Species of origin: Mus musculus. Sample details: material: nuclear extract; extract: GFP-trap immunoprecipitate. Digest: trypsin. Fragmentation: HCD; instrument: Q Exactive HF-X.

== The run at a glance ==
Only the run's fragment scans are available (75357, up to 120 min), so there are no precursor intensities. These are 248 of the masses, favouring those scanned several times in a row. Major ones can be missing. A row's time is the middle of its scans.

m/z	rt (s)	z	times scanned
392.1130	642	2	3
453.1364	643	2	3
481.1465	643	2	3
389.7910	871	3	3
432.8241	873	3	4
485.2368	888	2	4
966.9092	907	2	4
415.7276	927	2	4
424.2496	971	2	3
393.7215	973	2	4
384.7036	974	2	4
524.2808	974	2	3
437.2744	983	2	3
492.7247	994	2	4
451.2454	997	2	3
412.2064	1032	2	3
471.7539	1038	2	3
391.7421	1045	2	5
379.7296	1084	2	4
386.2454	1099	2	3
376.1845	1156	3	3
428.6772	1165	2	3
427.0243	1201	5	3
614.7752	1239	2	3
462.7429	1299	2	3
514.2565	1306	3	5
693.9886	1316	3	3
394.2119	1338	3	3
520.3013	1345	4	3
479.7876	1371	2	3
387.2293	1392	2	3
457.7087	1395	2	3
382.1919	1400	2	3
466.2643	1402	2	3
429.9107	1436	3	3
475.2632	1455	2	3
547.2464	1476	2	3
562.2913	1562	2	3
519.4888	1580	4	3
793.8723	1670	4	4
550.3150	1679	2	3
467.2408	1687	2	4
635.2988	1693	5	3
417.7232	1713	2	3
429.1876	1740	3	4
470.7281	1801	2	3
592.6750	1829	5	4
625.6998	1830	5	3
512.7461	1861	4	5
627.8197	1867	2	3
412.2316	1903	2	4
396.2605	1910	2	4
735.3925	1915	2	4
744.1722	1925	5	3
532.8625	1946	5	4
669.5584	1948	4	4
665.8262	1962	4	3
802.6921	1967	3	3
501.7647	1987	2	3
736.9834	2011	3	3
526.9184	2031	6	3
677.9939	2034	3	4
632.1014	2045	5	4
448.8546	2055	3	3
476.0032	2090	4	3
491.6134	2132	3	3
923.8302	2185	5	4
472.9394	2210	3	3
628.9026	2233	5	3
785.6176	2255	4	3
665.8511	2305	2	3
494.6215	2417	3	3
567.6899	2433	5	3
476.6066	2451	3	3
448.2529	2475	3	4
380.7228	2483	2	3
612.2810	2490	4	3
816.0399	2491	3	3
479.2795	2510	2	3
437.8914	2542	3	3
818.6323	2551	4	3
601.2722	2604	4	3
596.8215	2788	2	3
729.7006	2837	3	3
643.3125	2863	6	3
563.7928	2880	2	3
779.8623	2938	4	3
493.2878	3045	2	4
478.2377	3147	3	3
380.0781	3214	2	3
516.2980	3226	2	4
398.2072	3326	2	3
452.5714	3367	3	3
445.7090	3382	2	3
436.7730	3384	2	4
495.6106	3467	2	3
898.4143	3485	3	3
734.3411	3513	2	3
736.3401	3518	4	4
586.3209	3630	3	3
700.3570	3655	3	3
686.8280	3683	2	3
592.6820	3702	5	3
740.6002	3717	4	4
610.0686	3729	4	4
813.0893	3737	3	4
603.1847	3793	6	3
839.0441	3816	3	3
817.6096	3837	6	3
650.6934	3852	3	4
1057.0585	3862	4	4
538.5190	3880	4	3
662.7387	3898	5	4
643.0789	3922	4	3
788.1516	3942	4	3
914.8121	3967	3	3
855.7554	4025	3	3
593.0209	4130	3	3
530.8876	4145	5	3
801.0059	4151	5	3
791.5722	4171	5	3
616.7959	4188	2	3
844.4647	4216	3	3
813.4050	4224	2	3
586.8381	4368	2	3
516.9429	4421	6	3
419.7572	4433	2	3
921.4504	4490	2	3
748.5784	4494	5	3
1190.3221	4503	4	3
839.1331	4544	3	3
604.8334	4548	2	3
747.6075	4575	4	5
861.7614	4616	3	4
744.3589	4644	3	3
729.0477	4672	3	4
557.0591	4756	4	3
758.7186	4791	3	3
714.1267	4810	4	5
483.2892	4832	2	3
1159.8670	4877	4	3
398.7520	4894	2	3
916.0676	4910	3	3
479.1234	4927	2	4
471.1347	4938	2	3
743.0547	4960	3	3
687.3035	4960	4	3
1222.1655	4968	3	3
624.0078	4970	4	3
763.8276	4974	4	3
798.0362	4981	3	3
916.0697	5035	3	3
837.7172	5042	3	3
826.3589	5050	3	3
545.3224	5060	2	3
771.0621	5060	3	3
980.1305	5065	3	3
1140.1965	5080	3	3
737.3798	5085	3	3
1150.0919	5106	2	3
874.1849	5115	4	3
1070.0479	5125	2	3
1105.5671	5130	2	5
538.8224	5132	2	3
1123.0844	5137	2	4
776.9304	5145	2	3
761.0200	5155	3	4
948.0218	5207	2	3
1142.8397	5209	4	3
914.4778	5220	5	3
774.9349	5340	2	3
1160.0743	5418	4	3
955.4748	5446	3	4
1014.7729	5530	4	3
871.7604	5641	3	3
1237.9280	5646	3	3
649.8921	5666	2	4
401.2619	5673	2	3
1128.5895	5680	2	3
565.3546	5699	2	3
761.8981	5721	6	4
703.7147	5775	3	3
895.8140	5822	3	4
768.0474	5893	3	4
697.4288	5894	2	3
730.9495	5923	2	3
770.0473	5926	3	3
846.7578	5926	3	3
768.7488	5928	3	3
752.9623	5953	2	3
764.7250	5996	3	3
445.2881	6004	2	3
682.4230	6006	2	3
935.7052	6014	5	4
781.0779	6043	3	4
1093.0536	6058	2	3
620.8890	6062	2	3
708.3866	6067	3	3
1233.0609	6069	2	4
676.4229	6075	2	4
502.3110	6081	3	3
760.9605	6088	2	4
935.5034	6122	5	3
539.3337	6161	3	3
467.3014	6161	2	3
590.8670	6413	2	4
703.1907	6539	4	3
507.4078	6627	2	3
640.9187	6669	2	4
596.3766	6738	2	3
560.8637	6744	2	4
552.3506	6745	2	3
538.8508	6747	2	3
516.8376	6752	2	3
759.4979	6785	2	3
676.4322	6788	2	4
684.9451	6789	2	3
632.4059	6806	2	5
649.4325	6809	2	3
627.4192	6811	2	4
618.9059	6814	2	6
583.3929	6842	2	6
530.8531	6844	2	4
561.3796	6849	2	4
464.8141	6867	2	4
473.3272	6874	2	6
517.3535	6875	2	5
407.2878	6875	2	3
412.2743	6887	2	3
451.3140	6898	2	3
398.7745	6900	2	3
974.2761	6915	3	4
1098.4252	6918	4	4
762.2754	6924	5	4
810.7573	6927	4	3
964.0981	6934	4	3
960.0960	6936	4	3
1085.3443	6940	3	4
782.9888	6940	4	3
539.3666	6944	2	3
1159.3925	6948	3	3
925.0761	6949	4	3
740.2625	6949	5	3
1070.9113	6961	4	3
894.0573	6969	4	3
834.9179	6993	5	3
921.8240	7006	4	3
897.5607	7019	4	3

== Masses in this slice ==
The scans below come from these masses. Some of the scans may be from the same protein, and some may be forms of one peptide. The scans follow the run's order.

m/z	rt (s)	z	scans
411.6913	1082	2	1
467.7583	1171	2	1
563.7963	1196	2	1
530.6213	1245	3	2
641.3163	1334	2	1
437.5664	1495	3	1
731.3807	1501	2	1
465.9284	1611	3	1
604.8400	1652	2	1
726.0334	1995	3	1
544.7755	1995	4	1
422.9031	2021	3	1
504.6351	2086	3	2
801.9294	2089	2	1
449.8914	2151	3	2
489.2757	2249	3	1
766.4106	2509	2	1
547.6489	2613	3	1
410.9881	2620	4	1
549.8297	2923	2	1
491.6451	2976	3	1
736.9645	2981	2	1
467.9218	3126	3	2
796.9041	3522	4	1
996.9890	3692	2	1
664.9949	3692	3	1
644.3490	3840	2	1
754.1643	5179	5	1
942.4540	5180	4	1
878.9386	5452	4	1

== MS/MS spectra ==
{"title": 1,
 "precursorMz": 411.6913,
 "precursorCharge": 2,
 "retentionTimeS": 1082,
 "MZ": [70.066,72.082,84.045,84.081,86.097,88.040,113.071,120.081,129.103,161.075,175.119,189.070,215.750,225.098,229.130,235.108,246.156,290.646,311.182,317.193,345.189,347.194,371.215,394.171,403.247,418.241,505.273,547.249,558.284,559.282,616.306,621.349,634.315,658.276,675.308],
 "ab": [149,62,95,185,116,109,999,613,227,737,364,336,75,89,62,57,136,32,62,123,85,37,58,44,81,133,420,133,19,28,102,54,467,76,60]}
Fragment annotation:
y1	175.12
y2	246.16
y3	317.19
y4	418.24
y5	505.27
y6	634.32
b2	189.07
y2-NH3	229.13
y6-H2O	616.31
a2	161.08
imm. E-H2O	84.05
Call: GMESTAAR - very strong

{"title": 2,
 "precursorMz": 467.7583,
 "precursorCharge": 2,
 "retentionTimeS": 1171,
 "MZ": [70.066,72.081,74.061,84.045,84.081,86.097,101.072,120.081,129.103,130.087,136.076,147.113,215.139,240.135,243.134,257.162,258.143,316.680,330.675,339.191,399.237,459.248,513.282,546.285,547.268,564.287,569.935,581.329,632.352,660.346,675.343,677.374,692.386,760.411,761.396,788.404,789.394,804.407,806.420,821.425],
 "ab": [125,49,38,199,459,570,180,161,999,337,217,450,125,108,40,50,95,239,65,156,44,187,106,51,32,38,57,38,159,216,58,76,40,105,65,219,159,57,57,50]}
Fragment annotation:
y1	147.11
y5	692.39
y6	821.43
b2	243.13
b3	399.24
b4	513.28
b5	660.35
b5(2+)	330.68
b6	788.40
y1-H2O	129.10
y1-NH3	130.09
y2-H2O	257.16
y2-NH3	258.14
y6-NH3	804.41
a2	215.14
a5	632.35
a6	760.41
parent-NH3(2+)	459.25
imm. E-H2O	84.05
imm. K-NH3	84.08
imm. L/I	86.10
imm. Q	101.07
imm. F	120.08
Call: LERNFQK - very strong

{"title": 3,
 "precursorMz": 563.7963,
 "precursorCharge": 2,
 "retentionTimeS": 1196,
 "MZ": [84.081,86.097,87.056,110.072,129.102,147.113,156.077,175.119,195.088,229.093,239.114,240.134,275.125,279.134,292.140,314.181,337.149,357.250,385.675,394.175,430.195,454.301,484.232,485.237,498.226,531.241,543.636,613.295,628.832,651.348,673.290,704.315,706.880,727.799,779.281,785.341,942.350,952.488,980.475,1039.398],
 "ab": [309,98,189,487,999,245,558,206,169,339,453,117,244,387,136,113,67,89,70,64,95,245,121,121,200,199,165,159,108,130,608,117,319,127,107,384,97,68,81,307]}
Fragment annotation:
y1	147.11
y3	357.25
y4	454.30
b6	673.29
b6(2+)	337.15
b7(2+)	385.68
b9	980.48
y1-H2O	129.10
a9	952.49
imm. K-NH3	84.08
imm. L/I	86.10
imm. N	87.06
Call: RESGENPPLK - strong

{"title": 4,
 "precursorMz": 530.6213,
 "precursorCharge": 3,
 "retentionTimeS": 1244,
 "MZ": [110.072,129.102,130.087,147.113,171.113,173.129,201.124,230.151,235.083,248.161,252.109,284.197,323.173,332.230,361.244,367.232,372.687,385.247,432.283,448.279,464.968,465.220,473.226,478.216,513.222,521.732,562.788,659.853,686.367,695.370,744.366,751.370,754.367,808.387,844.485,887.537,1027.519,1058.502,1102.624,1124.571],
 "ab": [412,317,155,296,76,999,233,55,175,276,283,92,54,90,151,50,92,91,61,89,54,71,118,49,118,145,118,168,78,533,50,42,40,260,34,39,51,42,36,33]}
Fragment annotation:
y1	147.11
y3	332.23
y8	887.54
y10	1102.62
y12(2+)	659.85
y13(2+)	695.37
b2	201.12
y1-H2O	129.10
y1-NH3	130.09
y13-H2O(2+)	686.37
a2	173.13
int(IG)	171.11
Call: SIASESQENKAIGKK - strong

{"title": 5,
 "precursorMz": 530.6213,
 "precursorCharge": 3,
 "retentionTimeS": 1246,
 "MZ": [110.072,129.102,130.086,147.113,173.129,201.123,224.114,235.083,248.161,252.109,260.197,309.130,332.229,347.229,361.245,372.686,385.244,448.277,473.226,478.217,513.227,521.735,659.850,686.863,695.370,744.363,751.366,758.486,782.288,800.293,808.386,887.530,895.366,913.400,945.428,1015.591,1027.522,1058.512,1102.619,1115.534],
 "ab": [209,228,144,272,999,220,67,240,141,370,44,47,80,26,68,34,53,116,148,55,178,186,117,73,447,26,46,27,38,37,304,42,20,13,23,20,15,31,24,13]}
The same precursor as scan 4 and at about the same time. Shared peaks include that scan's b2, y1, y3, y8, y10, y12(2+) and y13(2+).
Fragment annotation:
y1	147.11
y3	332.23
y7	758.49
y8	887.53
y9	1015.59
y10	1102.62
y12(2+)	659.85
y13(2+)	695.37
b2	201.12
y1-H2O	129.10
y1-NH3	130.09
y13-NH3(2+)	686.86
a2	173.13
Call: SIASESQENKAIGKK - very strong
Another precursor seems to contribute: NHGMGDTSIK [z=2] - b2 252.11, y2 260.20, b3 309.13, y3 347.23, y4 448.28, y7 751.37, y8 808.39

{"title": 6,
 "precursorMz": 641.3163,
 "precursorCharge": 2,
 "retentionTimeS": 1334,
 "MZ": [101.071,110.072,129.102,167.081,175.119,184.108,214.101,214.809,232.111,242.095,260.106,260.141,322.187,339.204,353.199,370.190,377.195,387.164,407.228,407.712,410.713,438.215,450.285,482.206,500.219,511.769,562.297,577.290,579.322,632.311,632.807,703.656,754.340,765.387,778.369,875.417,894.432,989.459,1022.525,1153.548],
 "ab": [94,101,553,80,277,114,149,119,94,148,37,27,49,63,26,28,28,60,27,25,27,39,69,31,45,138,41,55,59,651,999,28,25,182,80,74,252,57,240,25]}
Fragment annotation:
y1	175.12
y2	322.19
y3	450.29
y4	579.32
y6	765.39
y7	894.43
y8	1022.53
y8(2+)	511.77
y9(2+)	577.29
b2	260.11
y4-NH3	562.30
b2-H2O	242.10
b3-H2O	370.19
b4-NH3	500.22
a1	101.07
a2	232.11
parent-H2O(2+)	632.31
parent-NH3(2+)	632.81
int(MK)	260.14
Call: QMKEDAEKFR - very strong

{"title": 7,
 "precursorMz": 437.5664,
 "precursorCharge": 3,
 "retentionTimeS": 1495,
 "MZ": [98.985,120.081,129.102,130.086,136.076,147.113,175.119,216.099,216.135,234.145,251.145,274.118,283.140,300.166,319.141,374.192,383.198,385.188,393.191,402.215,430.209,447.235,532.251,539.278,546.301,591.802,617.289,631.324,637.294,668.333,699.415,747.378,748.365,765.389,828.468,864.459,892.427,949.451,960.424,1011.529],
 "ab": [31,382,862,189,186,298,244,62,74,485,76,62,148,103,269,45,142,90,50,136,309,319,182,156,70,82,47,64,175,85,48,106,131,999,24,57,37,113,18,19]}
Fragment annotation:
y1	147.11
y2	234.15
y5	668.33
y6	765.39
y6(2+)	383.20
y7	864.46
y8	1011.53
y10(2+)	591.80
b3	300.17
b4	447.24
b5	546.30
b9(2+)	539.28
y1-H2O	129.10
y1-NH3	130.09
y2-H2O	216.14
y6-H2O	747.38
y6-NH3	748.37
y6-H2O(2+)	374.19
b3-NH3	283.14
b4-NH3	430.21
int(GNF)	319.14
int(PYRD)	532.25
imm. F	120.08
imm. Y	136.08
Call: KGNFVPYRDSK - very strong

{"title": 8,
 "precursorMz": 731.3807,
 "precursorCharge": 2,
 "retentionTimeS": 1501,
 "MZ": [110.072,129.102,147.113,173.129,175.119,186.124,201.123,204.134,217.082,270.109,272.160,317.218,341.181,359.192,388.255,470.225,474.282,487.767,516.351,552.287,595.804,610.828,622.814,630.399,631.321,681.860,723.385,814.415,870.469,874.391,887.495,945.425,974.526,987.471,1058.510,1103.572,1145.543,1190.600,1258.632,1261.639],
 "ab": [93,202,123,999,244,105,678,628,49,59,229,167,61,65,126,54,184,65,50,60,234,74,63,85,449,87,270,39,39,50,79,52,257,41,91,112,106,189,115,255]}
Compared with scan 4, the neutral mass is about 128.10 Da lighter. Shared peaks include that scan's b2 and y1. Shifted by that mass, divided by the ion's charge: that scan's y3 to 204.13 (y2 here), y10 to 974.53 (y9 here), y12(2+) to 595.80 (y11(2+) here), y13(2+) to 631.32 (y12(2+) here).
Fragment annotation:
y1	147.11
y2	204.13
y3	317.22
y4	388.26
y5	516.35
y6	630.40
y8	887.50
y9	974.53
y9(2+)	487.77
y10	1103.57
y10(2+)	552.29
y11	1190.60
y11(2+)	595.80
y12	1261.64
y12(2+)	631.32
b2	201.12
b3	272.16
b4	359.19
b11	1145.54
b12	1258.63
y1-H2O	129.10
y2-H2O	186.12
y8-NH3	870.47
y12-NH3(2+)	622.81
b4-H2O	341.18
b5-H2O	470.23
a2	173.13
int(SE)	217.08
Call: SIASESQENKAIGK - very strong

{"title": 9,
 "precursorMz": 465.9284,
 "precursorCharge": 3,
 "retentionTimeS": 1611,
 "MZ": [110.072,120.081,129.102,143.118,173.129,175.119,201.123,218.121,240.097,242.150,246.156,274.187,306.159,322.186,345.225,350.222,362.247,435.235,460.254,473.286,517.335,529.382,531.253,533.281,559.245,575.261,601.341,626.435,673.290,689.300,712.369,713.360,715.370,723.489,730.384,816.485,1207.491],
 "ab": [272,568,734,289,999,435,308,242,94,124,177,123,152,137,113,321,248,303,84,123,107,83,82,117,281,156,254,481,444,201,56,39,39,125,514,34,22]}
Against scan 3, the neutral mass is about 269.19 Da heavier. Recurring here: that scan's b6. Shifted by that mass: scan 3's y3 to 626.44 (y5 here), y4 to 723.49 (y6 here).
Fragment annotation:
y1	175.12
y4	529.38
y5	626.44
y6	723.49
y6(2+)	362.25
b5	559.25
b6	673.29
a5	531.25
parent-NH3(3+)	460.25
Call: RESGENPPLKLR - strong
Another precursor seems to contribute: SLEQQVAR [z=2] - b2 201.12, y2 246.16, y3 345.23, y4 473.29, y5 601.34, y6 730.38

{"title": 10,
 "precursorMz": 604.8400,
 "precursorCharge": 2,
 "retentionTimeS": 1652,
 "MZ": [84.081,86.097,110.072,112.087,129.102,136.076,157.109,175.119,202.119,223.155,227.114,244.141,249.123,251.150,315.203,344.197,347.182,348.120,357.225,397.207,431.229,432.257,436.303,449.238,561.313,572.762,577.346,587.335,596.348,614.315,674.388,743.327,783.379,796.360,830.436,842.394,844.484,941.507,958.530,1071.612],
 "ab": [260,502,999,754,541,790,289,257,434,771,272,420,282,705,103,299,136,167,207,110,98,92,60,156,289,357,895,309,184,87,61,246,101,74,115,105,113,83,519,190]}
Fragment annotation:
y3	432.26
y5	674.39
y7	844.48
y8	958.53
y9	1071.61
b2	251.15
y1-H2O	129.10
y8-NH3	941.51
b3-H2O	347.18
a2	223.16
imm. K-NH3	84.08
imm. L/I	86.10
imm. H	110.07
imm. R-NH3	112.09
Call: HLNGLLEERK - very strong

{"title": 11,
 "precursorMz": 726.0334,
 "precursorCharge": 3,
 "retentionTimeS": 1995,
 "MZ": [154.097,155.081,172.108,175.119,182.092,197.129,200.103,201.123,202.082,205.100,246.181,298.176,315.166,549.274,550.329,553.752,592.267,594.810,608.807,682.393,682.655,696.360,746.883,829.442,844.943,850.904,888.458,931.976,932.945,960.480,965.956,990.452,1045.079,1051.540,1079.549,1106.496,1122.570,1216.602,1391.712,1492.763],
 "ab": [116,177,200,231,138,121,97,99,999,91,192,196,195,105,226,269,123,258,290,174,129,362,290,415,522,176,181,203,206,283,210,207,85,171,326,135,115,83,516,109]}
Fragment annotation:
y2	246.18
y8	829.44
y9	960.48
y10(2+)	549.27
b2	201.12
b6	682.39
b10	1079.55
b11	1216.60
b11(2+)	608.81
b18(2+)	965.96
Call: SIERPVPENGHMGPAQTEVK - strong

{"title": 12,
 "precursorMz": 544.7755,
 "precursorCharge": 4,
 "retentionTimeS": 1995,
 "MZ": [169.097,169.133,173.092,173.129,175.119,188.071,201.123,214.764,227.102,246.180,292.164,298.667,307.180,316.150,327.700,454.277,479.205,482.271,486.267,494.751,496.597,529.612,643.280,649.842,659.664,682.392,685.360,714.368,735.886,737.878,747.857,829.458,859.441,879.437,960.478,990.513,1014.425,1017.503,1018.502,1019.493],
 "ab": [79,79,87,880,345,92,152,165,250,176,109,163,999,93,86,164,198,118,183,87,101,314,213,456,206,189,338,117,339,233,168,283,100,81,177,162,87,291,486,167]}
Same neutral mass as scan 11, at another charge and at about the same time. The peaks in common include scan 11's b2, b6, y2 and y9.
Fragment annotation:
y2	246.18
y9	960.48
y14(2+)	747.86
y18(4+)	494.75
b2	201.12
b4	486.27
b5(2+)	292.16
b6	682.39
a2	173.13
int(ERPV)	482.27
Call: SIERPVPENGHMGPAQTEVK - strong

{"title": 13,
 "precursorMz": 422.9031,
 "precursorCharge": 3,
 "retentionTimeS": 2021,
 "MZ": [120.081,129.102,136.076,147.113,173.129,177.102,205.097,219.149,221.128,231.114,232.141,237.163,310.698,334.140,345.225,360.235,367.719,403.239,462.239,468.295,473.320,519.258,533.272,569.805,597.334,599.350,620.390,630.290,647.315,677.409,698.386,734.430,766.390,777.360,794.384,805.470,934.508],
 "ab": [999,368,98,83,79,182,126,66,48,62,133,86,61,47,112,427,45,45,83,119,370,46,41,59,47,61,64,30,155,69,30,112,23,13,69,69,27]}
Fragment annotation:
y1	147.11
y3	360.24
y4	473.32
y4(2+)	237.16
y5	620.39
y5(2+)	310.70
y6	677.41
y7	734.43
y7(2+)	367.72
y8	805.47
y8(2+)	403.24
y9	934.51
y11(2+)	569.81
b4	462.24
b5	533.27
b7	647.32
b8	794.38
y1-H2O	129.10
b7-NH3	630.29
b8-NH3	777.36
a8	766.39
int(GF-CO)	177.10
int(GF)	205.10
int(GFE)	334.14
imm. F	120.08
Call: KGFEAGGFLGRK - very strong

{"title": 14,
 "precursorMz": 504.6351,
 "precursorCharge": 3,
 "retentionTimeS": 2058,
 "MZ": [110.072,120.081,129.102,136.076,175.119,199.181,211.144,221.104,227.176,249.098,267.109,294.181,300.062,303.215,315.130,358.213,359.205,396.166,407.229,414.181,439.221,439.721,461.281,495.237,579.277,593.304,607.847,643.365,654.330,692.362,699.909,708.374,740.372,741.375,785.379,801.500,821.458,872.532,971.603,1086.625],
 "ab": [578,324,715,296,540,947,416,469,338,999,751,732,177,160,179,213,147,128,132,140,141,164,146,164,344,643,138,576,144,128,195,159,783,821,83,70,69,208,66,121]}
Fragment annotation:
y1	175.12
y2	303.22
y6	801.50
y7	872.53
y8	971.60
y9	1086.63
y10(2+)	607.85
y11(2+)	643.37
y12(2+)	699.91
b2	227.18
b8-H2O	821.46
a2	199.18
int(AQD)	315.13
Call: ILAQDVAQLKEKR - very strong
Another precursor seems to contribute: EHFSFSPR [z=2] - b2 267.11, y3 359.21, b3 414.18, y5 593.30, y6 740.37

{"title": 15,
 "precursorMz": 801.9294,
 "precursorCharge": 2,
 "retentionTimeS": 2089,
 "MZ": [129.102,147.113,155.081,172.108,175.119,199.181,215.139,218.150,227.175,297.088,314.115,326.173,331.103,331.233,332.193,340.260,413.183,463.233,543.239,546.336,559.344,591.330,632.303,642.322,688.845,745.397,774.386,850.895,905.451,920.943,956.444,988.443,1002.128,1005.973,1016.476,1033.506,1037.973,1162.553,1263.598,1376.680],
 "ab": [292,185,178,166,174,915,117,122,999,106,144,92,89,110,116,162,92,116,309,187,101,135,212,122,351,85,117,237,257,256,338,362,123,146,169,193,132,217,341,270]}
Fragment annotation:
y1	147.11
y2	218.15
y3	332.19
y4	463.23
y5	591.33
y8	905.45
y9	1033.51
y10	1162.55
y11	1263.60
y11(2+)	632.30
y12	1376.68
y12(2+)	688.85
b2	227.18
b3	340.26
y1-H2O	129.10
y9-NH3	1016.48
a2	199.18
int(LT)	215.14
Call: IILTEQANEKMNAK - very strong

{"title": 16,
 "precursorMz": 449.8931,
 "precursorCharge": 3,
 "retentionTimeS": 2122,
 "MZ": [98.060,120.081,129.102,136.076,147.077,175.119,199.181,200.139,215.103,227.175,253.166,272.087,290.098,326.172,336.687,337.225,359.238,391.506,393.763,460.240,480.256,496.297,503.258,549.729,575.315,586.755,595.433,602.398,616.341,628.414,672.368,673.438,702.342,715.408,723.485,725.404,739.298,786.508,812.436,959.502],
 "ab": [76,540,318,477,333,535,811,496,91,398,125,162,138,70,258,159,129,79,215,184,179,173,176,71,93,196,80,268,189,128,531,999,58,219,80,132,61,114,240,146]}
Fragment annotation:
y1	175.12
y3	359.24
y4	496.30
y6	725.40
y7	812.44
y8	959.50
y8(2+)	480.26
b3	290.10
b3-H2O	272.09
a2	147.08
imm. F	120.08
Call: SSDVFSTQHALR - very strong

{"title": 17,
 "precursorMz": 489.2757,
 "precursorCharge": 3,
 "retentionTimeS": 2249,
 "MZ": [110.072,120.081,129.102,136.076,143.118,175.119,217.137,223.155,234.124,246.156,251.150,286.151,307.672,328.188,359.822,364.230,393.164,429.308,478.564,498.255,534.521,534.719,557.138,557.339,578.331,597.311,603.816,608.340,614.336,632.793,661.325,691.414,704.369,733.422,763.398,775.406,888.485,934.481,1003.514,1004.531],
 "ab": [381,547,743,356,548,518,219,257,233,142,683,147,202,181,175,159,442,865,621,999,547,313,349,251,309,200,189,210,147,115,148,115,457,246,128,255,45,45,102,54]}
Fragment annotation:
y6	704.37
y7	775.41
y8	888.49
y9	1003.51
y11(2+)	608.34
b2	251.15
b3	364.23
b5	578.33
b6	691.41
y1-H2O	129.10
a2	223.16
int(LVD)	328.19
imm. H	110.07
Call: LHLVDLAGSERQK - very strong

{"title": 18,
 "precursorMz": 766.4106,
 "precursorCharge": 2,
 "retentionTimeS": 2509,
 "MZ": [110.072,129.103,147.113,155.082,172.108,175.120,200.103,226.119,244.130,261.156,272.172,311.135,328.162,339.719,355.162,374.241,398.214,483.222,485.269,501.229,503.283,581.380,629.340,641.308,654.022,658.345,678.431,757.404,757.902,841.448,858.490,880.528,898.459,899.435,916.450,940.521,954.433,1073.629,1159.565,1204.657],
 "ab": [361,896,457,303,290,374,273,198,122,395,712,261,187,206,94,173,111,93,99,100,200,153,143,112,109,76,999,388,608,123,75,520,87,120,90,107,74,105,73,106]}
Fragment annotation:
y1	147.11
y2	261.16
y3	374.24
y4	503.28
y7	858.49
y9	1073.63
y10	1204.66
b2	200.10
b3	328.16
b8	916.45
y1-H2O	129.10
y2-NH3	244.13
y4-H2O	485.27
y11-NH3(2+)	658.35
b3-NH3	311.14
b8-NH3	899.44
a2	172.11
parent-H2O(2+)	757.40
parent-NH3(2+)	757.90
Call: QAQMSKELIELNK - very strong

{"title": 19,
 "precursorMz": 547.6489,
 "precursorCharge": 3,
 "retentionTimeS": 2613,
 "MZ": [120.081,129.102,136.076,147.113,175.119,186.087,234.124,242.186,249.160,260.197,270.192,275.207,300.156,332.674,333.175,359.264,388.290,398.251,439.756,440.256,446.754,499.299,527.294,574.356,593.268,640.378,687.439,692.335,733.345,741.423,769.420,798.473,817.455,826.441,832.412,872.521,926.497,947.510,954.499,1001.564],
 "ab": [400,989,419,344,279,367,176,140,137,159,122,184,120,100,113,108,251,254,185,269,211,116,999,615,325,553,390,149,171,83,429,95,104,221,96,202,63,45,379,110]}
Fragment annotation:
y1	147.11
y2	275.21
y3	388.29
y5	574.36
y6	687.44
y8	872.52
y9	1001.56
b2	270.19
b3	398.25
b4	527.29
b5	640.38
b6	769.42
b7	826.44
b8	954.50
y1-H2O	129.10
y7-NH3	798.47
a4	499.30
a6	741.42
int(GQ)	186.09
int(LK)	242.19
int(LEG)	300.16
Call: RLQELEGQIADLKK - very strong

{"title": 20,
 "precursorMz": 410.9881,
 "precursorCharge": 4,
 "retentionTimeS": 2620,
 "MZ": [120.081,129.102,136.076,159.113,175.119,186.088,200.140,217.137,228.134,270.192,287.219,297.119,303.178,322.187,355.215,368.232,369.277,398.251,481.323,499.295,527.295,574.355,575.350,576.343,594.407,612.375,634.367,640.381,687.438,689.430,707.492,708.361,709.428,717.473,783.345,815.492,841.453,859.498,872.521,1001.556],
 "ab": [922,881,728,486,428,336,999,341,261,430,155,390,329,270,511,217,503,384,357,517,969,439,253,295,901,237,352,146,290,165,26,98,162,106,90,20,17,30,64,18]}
Same neutral mass as scan 19, at another charge and at about the same time. Recurring here: scan 19's b2, b3, b4, b5, y5, y6, y8 and y9.
Fragment annotation:
y5	574.36
y6	687.44
y7	815.49
y8	872.52
y9	1001.56
b2	270.19
b3	398.25
b4	527.30
b5	640.38
y1-H2O	129.10
a4	499.30
Call: RLQELEGQIADLKK - very strong

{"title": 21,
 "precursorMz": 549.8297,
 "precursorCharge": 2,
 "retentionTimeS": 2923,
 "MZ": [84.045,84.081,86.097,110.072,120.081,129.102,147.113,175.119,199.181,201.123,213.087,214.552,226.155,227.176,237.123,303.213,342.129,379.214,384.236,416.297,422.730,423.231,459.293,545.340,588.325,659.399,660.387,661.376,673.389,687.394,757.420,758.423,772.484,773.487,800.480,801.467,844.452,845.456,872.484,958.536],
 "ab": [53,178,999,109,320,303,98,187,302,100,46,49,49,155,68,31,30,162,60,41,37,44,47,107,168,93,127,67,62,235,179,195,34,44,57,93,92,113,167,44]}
Relative to scan 14, this peptide measures about 413.24 Da lighter. The peaks in common include scan 14's b2. Moved by the same mass: that scan's y7 to 459.29 (y4 here), y9 to 673.39 (y6 here).
Fragment annotation:
y1	147.11
y4	459.29
y6	673.39
y8	872.48
b2	227.18
y1-H2O	129.10
a2	199.18
imm. Q-NH3	84.05
imm. K-NH3	84.08
imm. L/I	86.10
Call: ILAQDVAQLK - strong
Another precursor seems to contribute: RVQFGVLSPDELKR [z=3] - y1 175.12, y2 303.21, b3 384.24, y3 416.30, y4 545.34, b5 588.33, b6 687.39, y6 757.42, b7 800.48, y7 844.45

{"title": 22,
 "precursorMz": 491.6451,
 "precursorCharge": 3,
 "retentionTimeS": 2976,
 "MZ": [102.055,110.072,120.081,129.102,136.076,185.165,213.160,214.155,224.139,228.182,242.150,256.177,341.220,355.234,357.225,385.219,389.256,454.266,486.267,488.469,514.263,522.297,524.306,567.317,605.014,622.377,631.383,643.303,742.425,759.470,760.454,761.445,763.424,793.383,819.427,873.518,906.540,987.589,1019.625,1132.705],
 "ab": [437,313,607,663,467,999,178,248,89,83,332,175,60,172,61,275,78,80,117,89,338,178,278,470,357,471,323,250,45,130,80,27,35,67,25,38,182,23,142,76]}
Fragment annotation:
y3	389.26
y5	631.38
y6	759.47
y7	906.54
y8	1019.63
y9	1132.71
b2	213.16
b3	341.22
y1-H2O	129.10
y10-NH3(2+)	622.38
a2	185.17
int(IQL)	355.23
imm. E	102.06
imm. F	120.08
Call: VIQLLFKEINKK - very strong

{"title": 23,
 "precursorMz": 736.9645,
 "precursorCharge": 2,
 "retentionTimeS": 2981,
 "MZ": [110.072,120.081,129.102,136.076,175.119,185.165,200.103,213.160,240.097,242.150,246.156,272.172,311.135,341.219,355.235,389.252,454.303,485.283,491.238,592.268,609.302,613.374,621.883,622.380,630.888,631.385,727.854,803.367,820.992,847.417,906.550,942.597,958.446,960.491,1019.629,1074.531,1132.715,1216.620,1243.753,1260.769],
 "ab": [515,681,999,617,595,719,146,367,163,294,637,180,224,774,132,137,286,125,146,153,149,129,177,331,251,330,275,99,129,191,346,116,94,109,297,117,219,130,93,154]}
The same neutral mass as scan 22, at another charge and at about the same time. Shared peaks include that scan's b2, b3, y3, y5, y7, y8 and y9.
Fragment annotation:
y3	389.25
y5	631.39
y7	906.55
y8	1019.63
y9	1132.72
y10	1260.77
y10(2+)	630.89
b2	213.16
b3	341.22
b4	454.30
y1-H2O	129.10
y5-H2O	613.37
y10-NH3	1243.75
y10-H2O(2+)	621.88
y10-NH3(2+)	622.38
a2	185.17
int(IQ)	242.15
int(IQL)	355.24
imm. F	120.08
Call: VIQLLFKEINKK - very strong

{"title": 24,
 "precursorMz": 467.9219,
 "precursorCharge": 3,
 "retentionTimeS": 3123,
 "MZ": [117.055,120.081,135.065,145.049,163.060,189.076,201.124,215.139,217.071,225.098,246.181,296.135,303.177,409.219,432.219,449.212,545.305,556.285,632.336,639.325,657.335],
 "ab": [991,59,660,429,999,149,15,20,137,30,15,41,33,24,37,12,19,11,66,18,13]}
Fragment annotation:
y2	303.18
y3	432.22
y4	545.31
y5	632.34
b2	225.10
b3	296.14
b4	409.22
b5	556.29
b6	657.34
b6-H2O	639.33
imm. F	120.08
Call: SHAIFTISIEQR - strong

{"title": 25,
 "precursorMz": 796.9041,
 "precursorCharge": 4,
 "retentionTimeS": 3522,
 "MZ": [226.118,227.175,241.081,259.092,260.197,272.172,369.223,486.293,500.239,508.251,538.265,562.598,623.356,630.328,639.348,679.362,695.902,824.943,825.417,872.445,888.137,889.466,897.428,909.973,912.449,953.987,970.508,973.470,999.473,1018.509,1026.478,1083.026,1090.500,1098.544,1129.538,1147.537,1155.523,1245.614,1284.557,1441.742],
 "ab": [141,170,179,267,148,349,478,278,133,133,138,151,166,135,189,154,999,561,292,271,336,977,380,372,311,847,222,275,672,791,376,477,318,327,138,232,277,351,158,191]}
Fragment annotation:
y2	260.20
y4	486.29
y5	623.36
y7	825.42
y8	912.45
y9	999.47
y9(2+)	500.24
y10	1098.54
y11	1245.61
y13	1441.74
b2	227.18
b15(2+)	872.45
b17(2+)	970.51
Call: ILKEMCDADQVQLKQPVFVSSSDHPELK - strong

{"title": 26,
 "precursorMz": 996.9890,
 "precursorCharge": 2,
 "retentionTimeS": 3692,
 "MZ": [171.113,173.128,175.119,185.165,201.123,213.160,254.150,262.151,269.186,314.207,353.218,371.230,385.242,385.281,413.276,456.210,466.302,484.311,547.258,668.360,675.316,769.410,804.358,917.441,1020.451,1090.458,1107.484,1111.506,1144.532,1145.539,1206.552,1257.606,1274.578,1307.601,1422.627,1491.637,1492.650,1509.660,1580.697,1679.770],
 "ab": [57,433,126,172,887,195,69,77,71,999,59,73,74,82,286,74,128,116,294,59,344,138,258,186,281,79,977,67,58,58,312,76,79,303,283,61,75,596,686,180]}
Fragment annotation:
y1	175.12
y2	262.15
y5	547.26
y6	675.32
y7	804.36
y8	917.44
y9	1020.45
y10	1107.48
y11	1206.55
y12	1307.60
y13	1422.63
y14	1509.66
y15	1580.70
y16	1679.77
b2	201.12
b3	314.21
b4	413.28
b5	484.31
y10-NH3	1090.46
y14-H2O	1491.64
b5-H2O	466.30
b7-H2O	668.36
b8-H2O	769.41
a2	173.13
a4	385.28
int(VA)	171.11
int(VL-CO)	185.17
int(VL)	213.16
int(LVAS)	371.23
y14-H2O iso1	1492.65
Call: TVLVASDTVSCLEQGNNSR - very strong

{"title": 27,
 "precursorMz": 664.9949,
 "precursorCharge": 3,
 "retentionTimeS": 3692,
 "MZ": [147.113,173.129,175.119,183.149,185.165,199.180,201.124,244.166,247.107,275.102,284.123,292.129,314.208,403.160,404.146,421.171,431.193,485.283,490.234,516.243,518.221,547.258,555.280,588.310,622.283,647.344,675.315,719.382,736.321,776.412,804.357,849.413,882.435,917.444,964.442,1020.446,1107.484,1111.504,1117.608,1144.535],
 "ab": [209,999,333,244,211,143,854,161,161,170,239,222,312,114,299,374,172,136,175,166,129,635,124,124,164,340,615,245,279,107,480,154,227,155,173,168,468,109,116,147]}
Same neutral mass as scan 26, in a different charge state and at about the same time. The peaks in common include that scan's b3, y1, y5, y6, y7, y8, y9 and y10.
Fragment annotation:
y1	175.12
y4	490.23
y5	547.26
y6	675.32
y7	804.36
y8	917.44
y9	1020.45
y10	1107.48
b2	201.12
b3	314.21
a2	173.13
Call: TVLVASDTVSCLEQGNNSR - very strong

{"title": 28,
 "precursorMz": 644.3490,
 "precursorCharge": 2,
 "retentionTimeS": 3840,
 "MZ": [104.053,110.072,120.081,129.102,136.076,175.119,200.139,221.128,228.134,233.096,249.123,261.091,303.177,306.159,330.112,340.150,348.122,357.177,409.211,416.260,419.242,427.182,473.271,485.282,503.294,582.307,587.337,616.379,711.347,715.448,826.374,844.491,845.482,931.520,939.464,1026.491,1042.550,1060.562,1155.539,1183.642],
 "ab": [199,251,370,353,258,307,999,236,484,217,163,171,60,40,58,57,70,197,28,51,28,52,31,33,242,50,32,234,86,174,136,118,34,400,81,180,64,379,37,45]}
Fragment annotation:
y1	175.12
y2	303.18
y3	416.26
y4	503.29
y5	616.38
y6	715.45
y7	844.49
y8	931.52
y9	1060.56
b2	228.13
b3	357.18
y4-H2O	485.28
y9-H2O	1042.55
b3-NH3	340.15
b4-NH3	427.18
a2	200.14
Call: NLESEVLSLQR - very strong

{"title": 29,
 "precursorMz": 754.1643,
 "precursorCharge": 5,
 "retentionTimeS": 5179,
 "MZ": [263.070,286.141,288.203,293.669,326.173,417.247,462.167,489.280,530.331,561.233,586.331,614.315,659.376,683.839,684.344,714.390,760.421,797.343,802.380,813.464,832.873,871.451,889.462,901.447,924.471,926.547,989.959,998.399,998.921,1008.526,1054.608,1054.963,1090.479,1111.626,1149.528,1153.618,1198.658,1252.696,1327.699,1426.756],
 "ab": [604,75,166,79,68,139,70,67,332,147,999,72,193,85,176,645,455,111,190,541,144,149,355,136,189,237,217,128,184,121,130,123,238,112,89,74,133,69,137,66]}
Fragment annotation:
y2	288.20
y3	417.25
y4	530.33
y5	659.38
y6	760.42
y7	889.46
b9	1149.53
b14(2+)	797.34
b15(2+)	832.87
b19(2+)	1054.96
b20(2+)	1090.48
y7-H2O	871.45
Call: RTFSYDEIHGQDSGAEDSIAKQIESLETELELR - strong

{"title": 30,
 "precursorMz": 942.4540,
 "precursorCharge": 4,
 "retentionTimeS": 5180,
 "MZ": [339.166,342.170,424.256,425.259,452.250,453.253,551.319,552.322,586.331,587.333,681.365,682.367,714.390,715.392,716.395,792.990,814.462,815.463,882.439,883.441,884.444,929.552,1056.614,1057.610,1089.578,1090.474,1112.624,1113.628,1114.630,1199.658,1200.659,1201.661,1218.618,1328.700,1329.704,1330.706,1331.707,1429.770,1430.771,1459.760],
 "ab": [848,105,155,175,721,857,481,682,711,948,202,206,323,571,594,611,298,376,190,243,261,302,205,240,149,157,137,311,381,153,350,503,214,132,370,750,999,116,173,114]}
Fragment annotation:
y9	1089.58
y10	1218.62
y11	1331.71
y12	1459.76
b20(2+)	1090.47
Call: RTFSYDEIHGQDSGAEDSIAKQIESLETELELR - weak

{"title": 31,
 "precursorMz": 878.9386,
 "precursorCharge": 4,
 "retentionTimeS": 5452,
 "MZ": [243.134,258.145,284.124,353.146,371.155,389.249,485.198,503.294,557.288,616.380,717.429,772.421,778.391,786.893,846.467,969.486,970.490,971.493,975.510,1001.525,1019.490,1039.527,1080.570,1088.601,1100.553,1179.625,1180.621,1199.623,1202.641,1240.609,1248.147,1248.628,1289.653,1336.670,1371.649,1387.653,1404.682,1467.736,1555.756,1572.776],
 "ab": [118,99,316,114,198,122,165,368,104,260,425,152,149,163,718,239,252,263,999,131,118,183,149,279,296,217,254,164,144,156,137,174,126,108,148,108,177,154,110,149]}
Fragment annotation:
y3	389.25
y4	503.29
y5	616.38
y6	717.43
y7	846.47
y8	975.51
y9	1088.60
y10	1202.64
y11	1289.65
y12	1404.68
y14	1572.78
y14(2+)	786.89
b5	557.29
b13	1336.67
b14	1467.74
b20(2+)	1019.49
y12-NH3	1387.65
y14-NH3	1555.76
y14-NH3(2+)	778.39
int(LE)	243.13
int(SLG)	258.15
int(PAD)	284.12
int(SPAD)	371.16
int(PADSN)	485.20
Call: LLQDSLGGNSHTLMIACVSPADSNLEETLNTLR - strong

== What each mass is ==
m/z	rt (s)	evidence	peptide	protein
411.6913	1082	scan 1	GMESTAAR	Kif4
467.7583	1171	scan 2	LERNFQK	Kif4
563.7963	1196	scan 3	RESGENPPLK	Kif4
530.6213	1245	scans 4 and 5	SIASESQENKAIGKK	Kif4
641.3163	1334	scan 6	QMKEDAEKFR	Kif4
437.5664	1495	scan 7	KGNFVPYRDSK	Kif4
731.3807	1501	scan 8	SIASESQENKAIGK	Kif4
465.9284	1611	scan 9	RESGENPPLKLR	Kif4
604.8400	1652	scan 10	HLNGLLEERK	Kif4
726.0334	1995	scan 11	SIERPVPENGHMGPAQTEVK	Kctd3
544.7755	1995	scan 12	SIERPVPENGHMGPAQTEVK	Kctd3
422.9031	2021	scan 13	KGFEAGGFLGRK	Kctd3
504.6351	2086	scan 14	ILAQDVAQLKEKR	Kif4
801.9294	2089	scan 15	IILTEQANEKMNAK	Kif4
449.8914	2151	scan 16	SSDVFSTQHALR	Kif4
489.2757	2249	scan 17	LHLVDLAGSERQK	Kif4
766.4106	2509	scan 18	QAQMSKELIELNK	Kif4
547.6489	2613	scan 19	RLQELEGQIADLKK	Kif4
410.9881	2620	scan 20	RLQELEGQIADLKK	Kif4
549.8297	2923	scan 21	ILAQDVAQLK	Kif4
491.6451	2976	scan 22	VIQLLFKEINKK	Kif4
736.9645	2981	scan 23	VIQLLFKEINKK	Kif4
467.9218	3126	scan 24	SHAIFTISIEQR	Kif4
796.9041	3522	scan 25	ILKEMCDADQVQLKQPVFVSSSDHPELK	Kif4
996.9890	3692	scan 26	TVLVASDTVSCLEQGNNSR	Kif4
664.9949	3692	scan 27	TVLVASDTVSCLEQGNNSR	Kif4
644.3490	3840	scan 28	NLESEVLSLQR	Kif4
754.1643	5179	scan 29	RTFSYDEIHGQDSGAEDSIAKQIESLETELELR	Kif4
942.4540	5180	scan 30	RTFSYDEIHGQDSGAEDSIAKQIESLETELELR (uncertain)	Kif4, if the peptide is right
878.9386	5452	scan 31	LLQDSLGGNSHTLMIACVSPADSNLEETLNTLR	Kif4

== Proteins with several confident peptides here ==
- Scans 1, 2, 3, 4, 5, 6, 7, 8, 9, 10, 14, 15, 16, 17, 18, 19, 20, 21, 22, 23, 24, 25, 26, 27, 28, 29 and 31: 23 peptides of Chromosome-associated kinesin KIF4 (Kif4, P33174). These scans cover residues 118-129, 181-199, 213-224, 237-249, 283-293, 297-329, 421-434, 508-532, 564-574, 602-615, 654-663, 690-696, 736-743, 764-797, 799-831 and 1166-1208 of its 1231 residues. Scan 30 may belong here too.
- Scans 11, 12 and 13: 2 peptides of BTB/POZ domain-containing protein KCTD3 (Kctd3, Q8BFX3). These scans cover residues 680-699 and 757-768 of its 815 residues.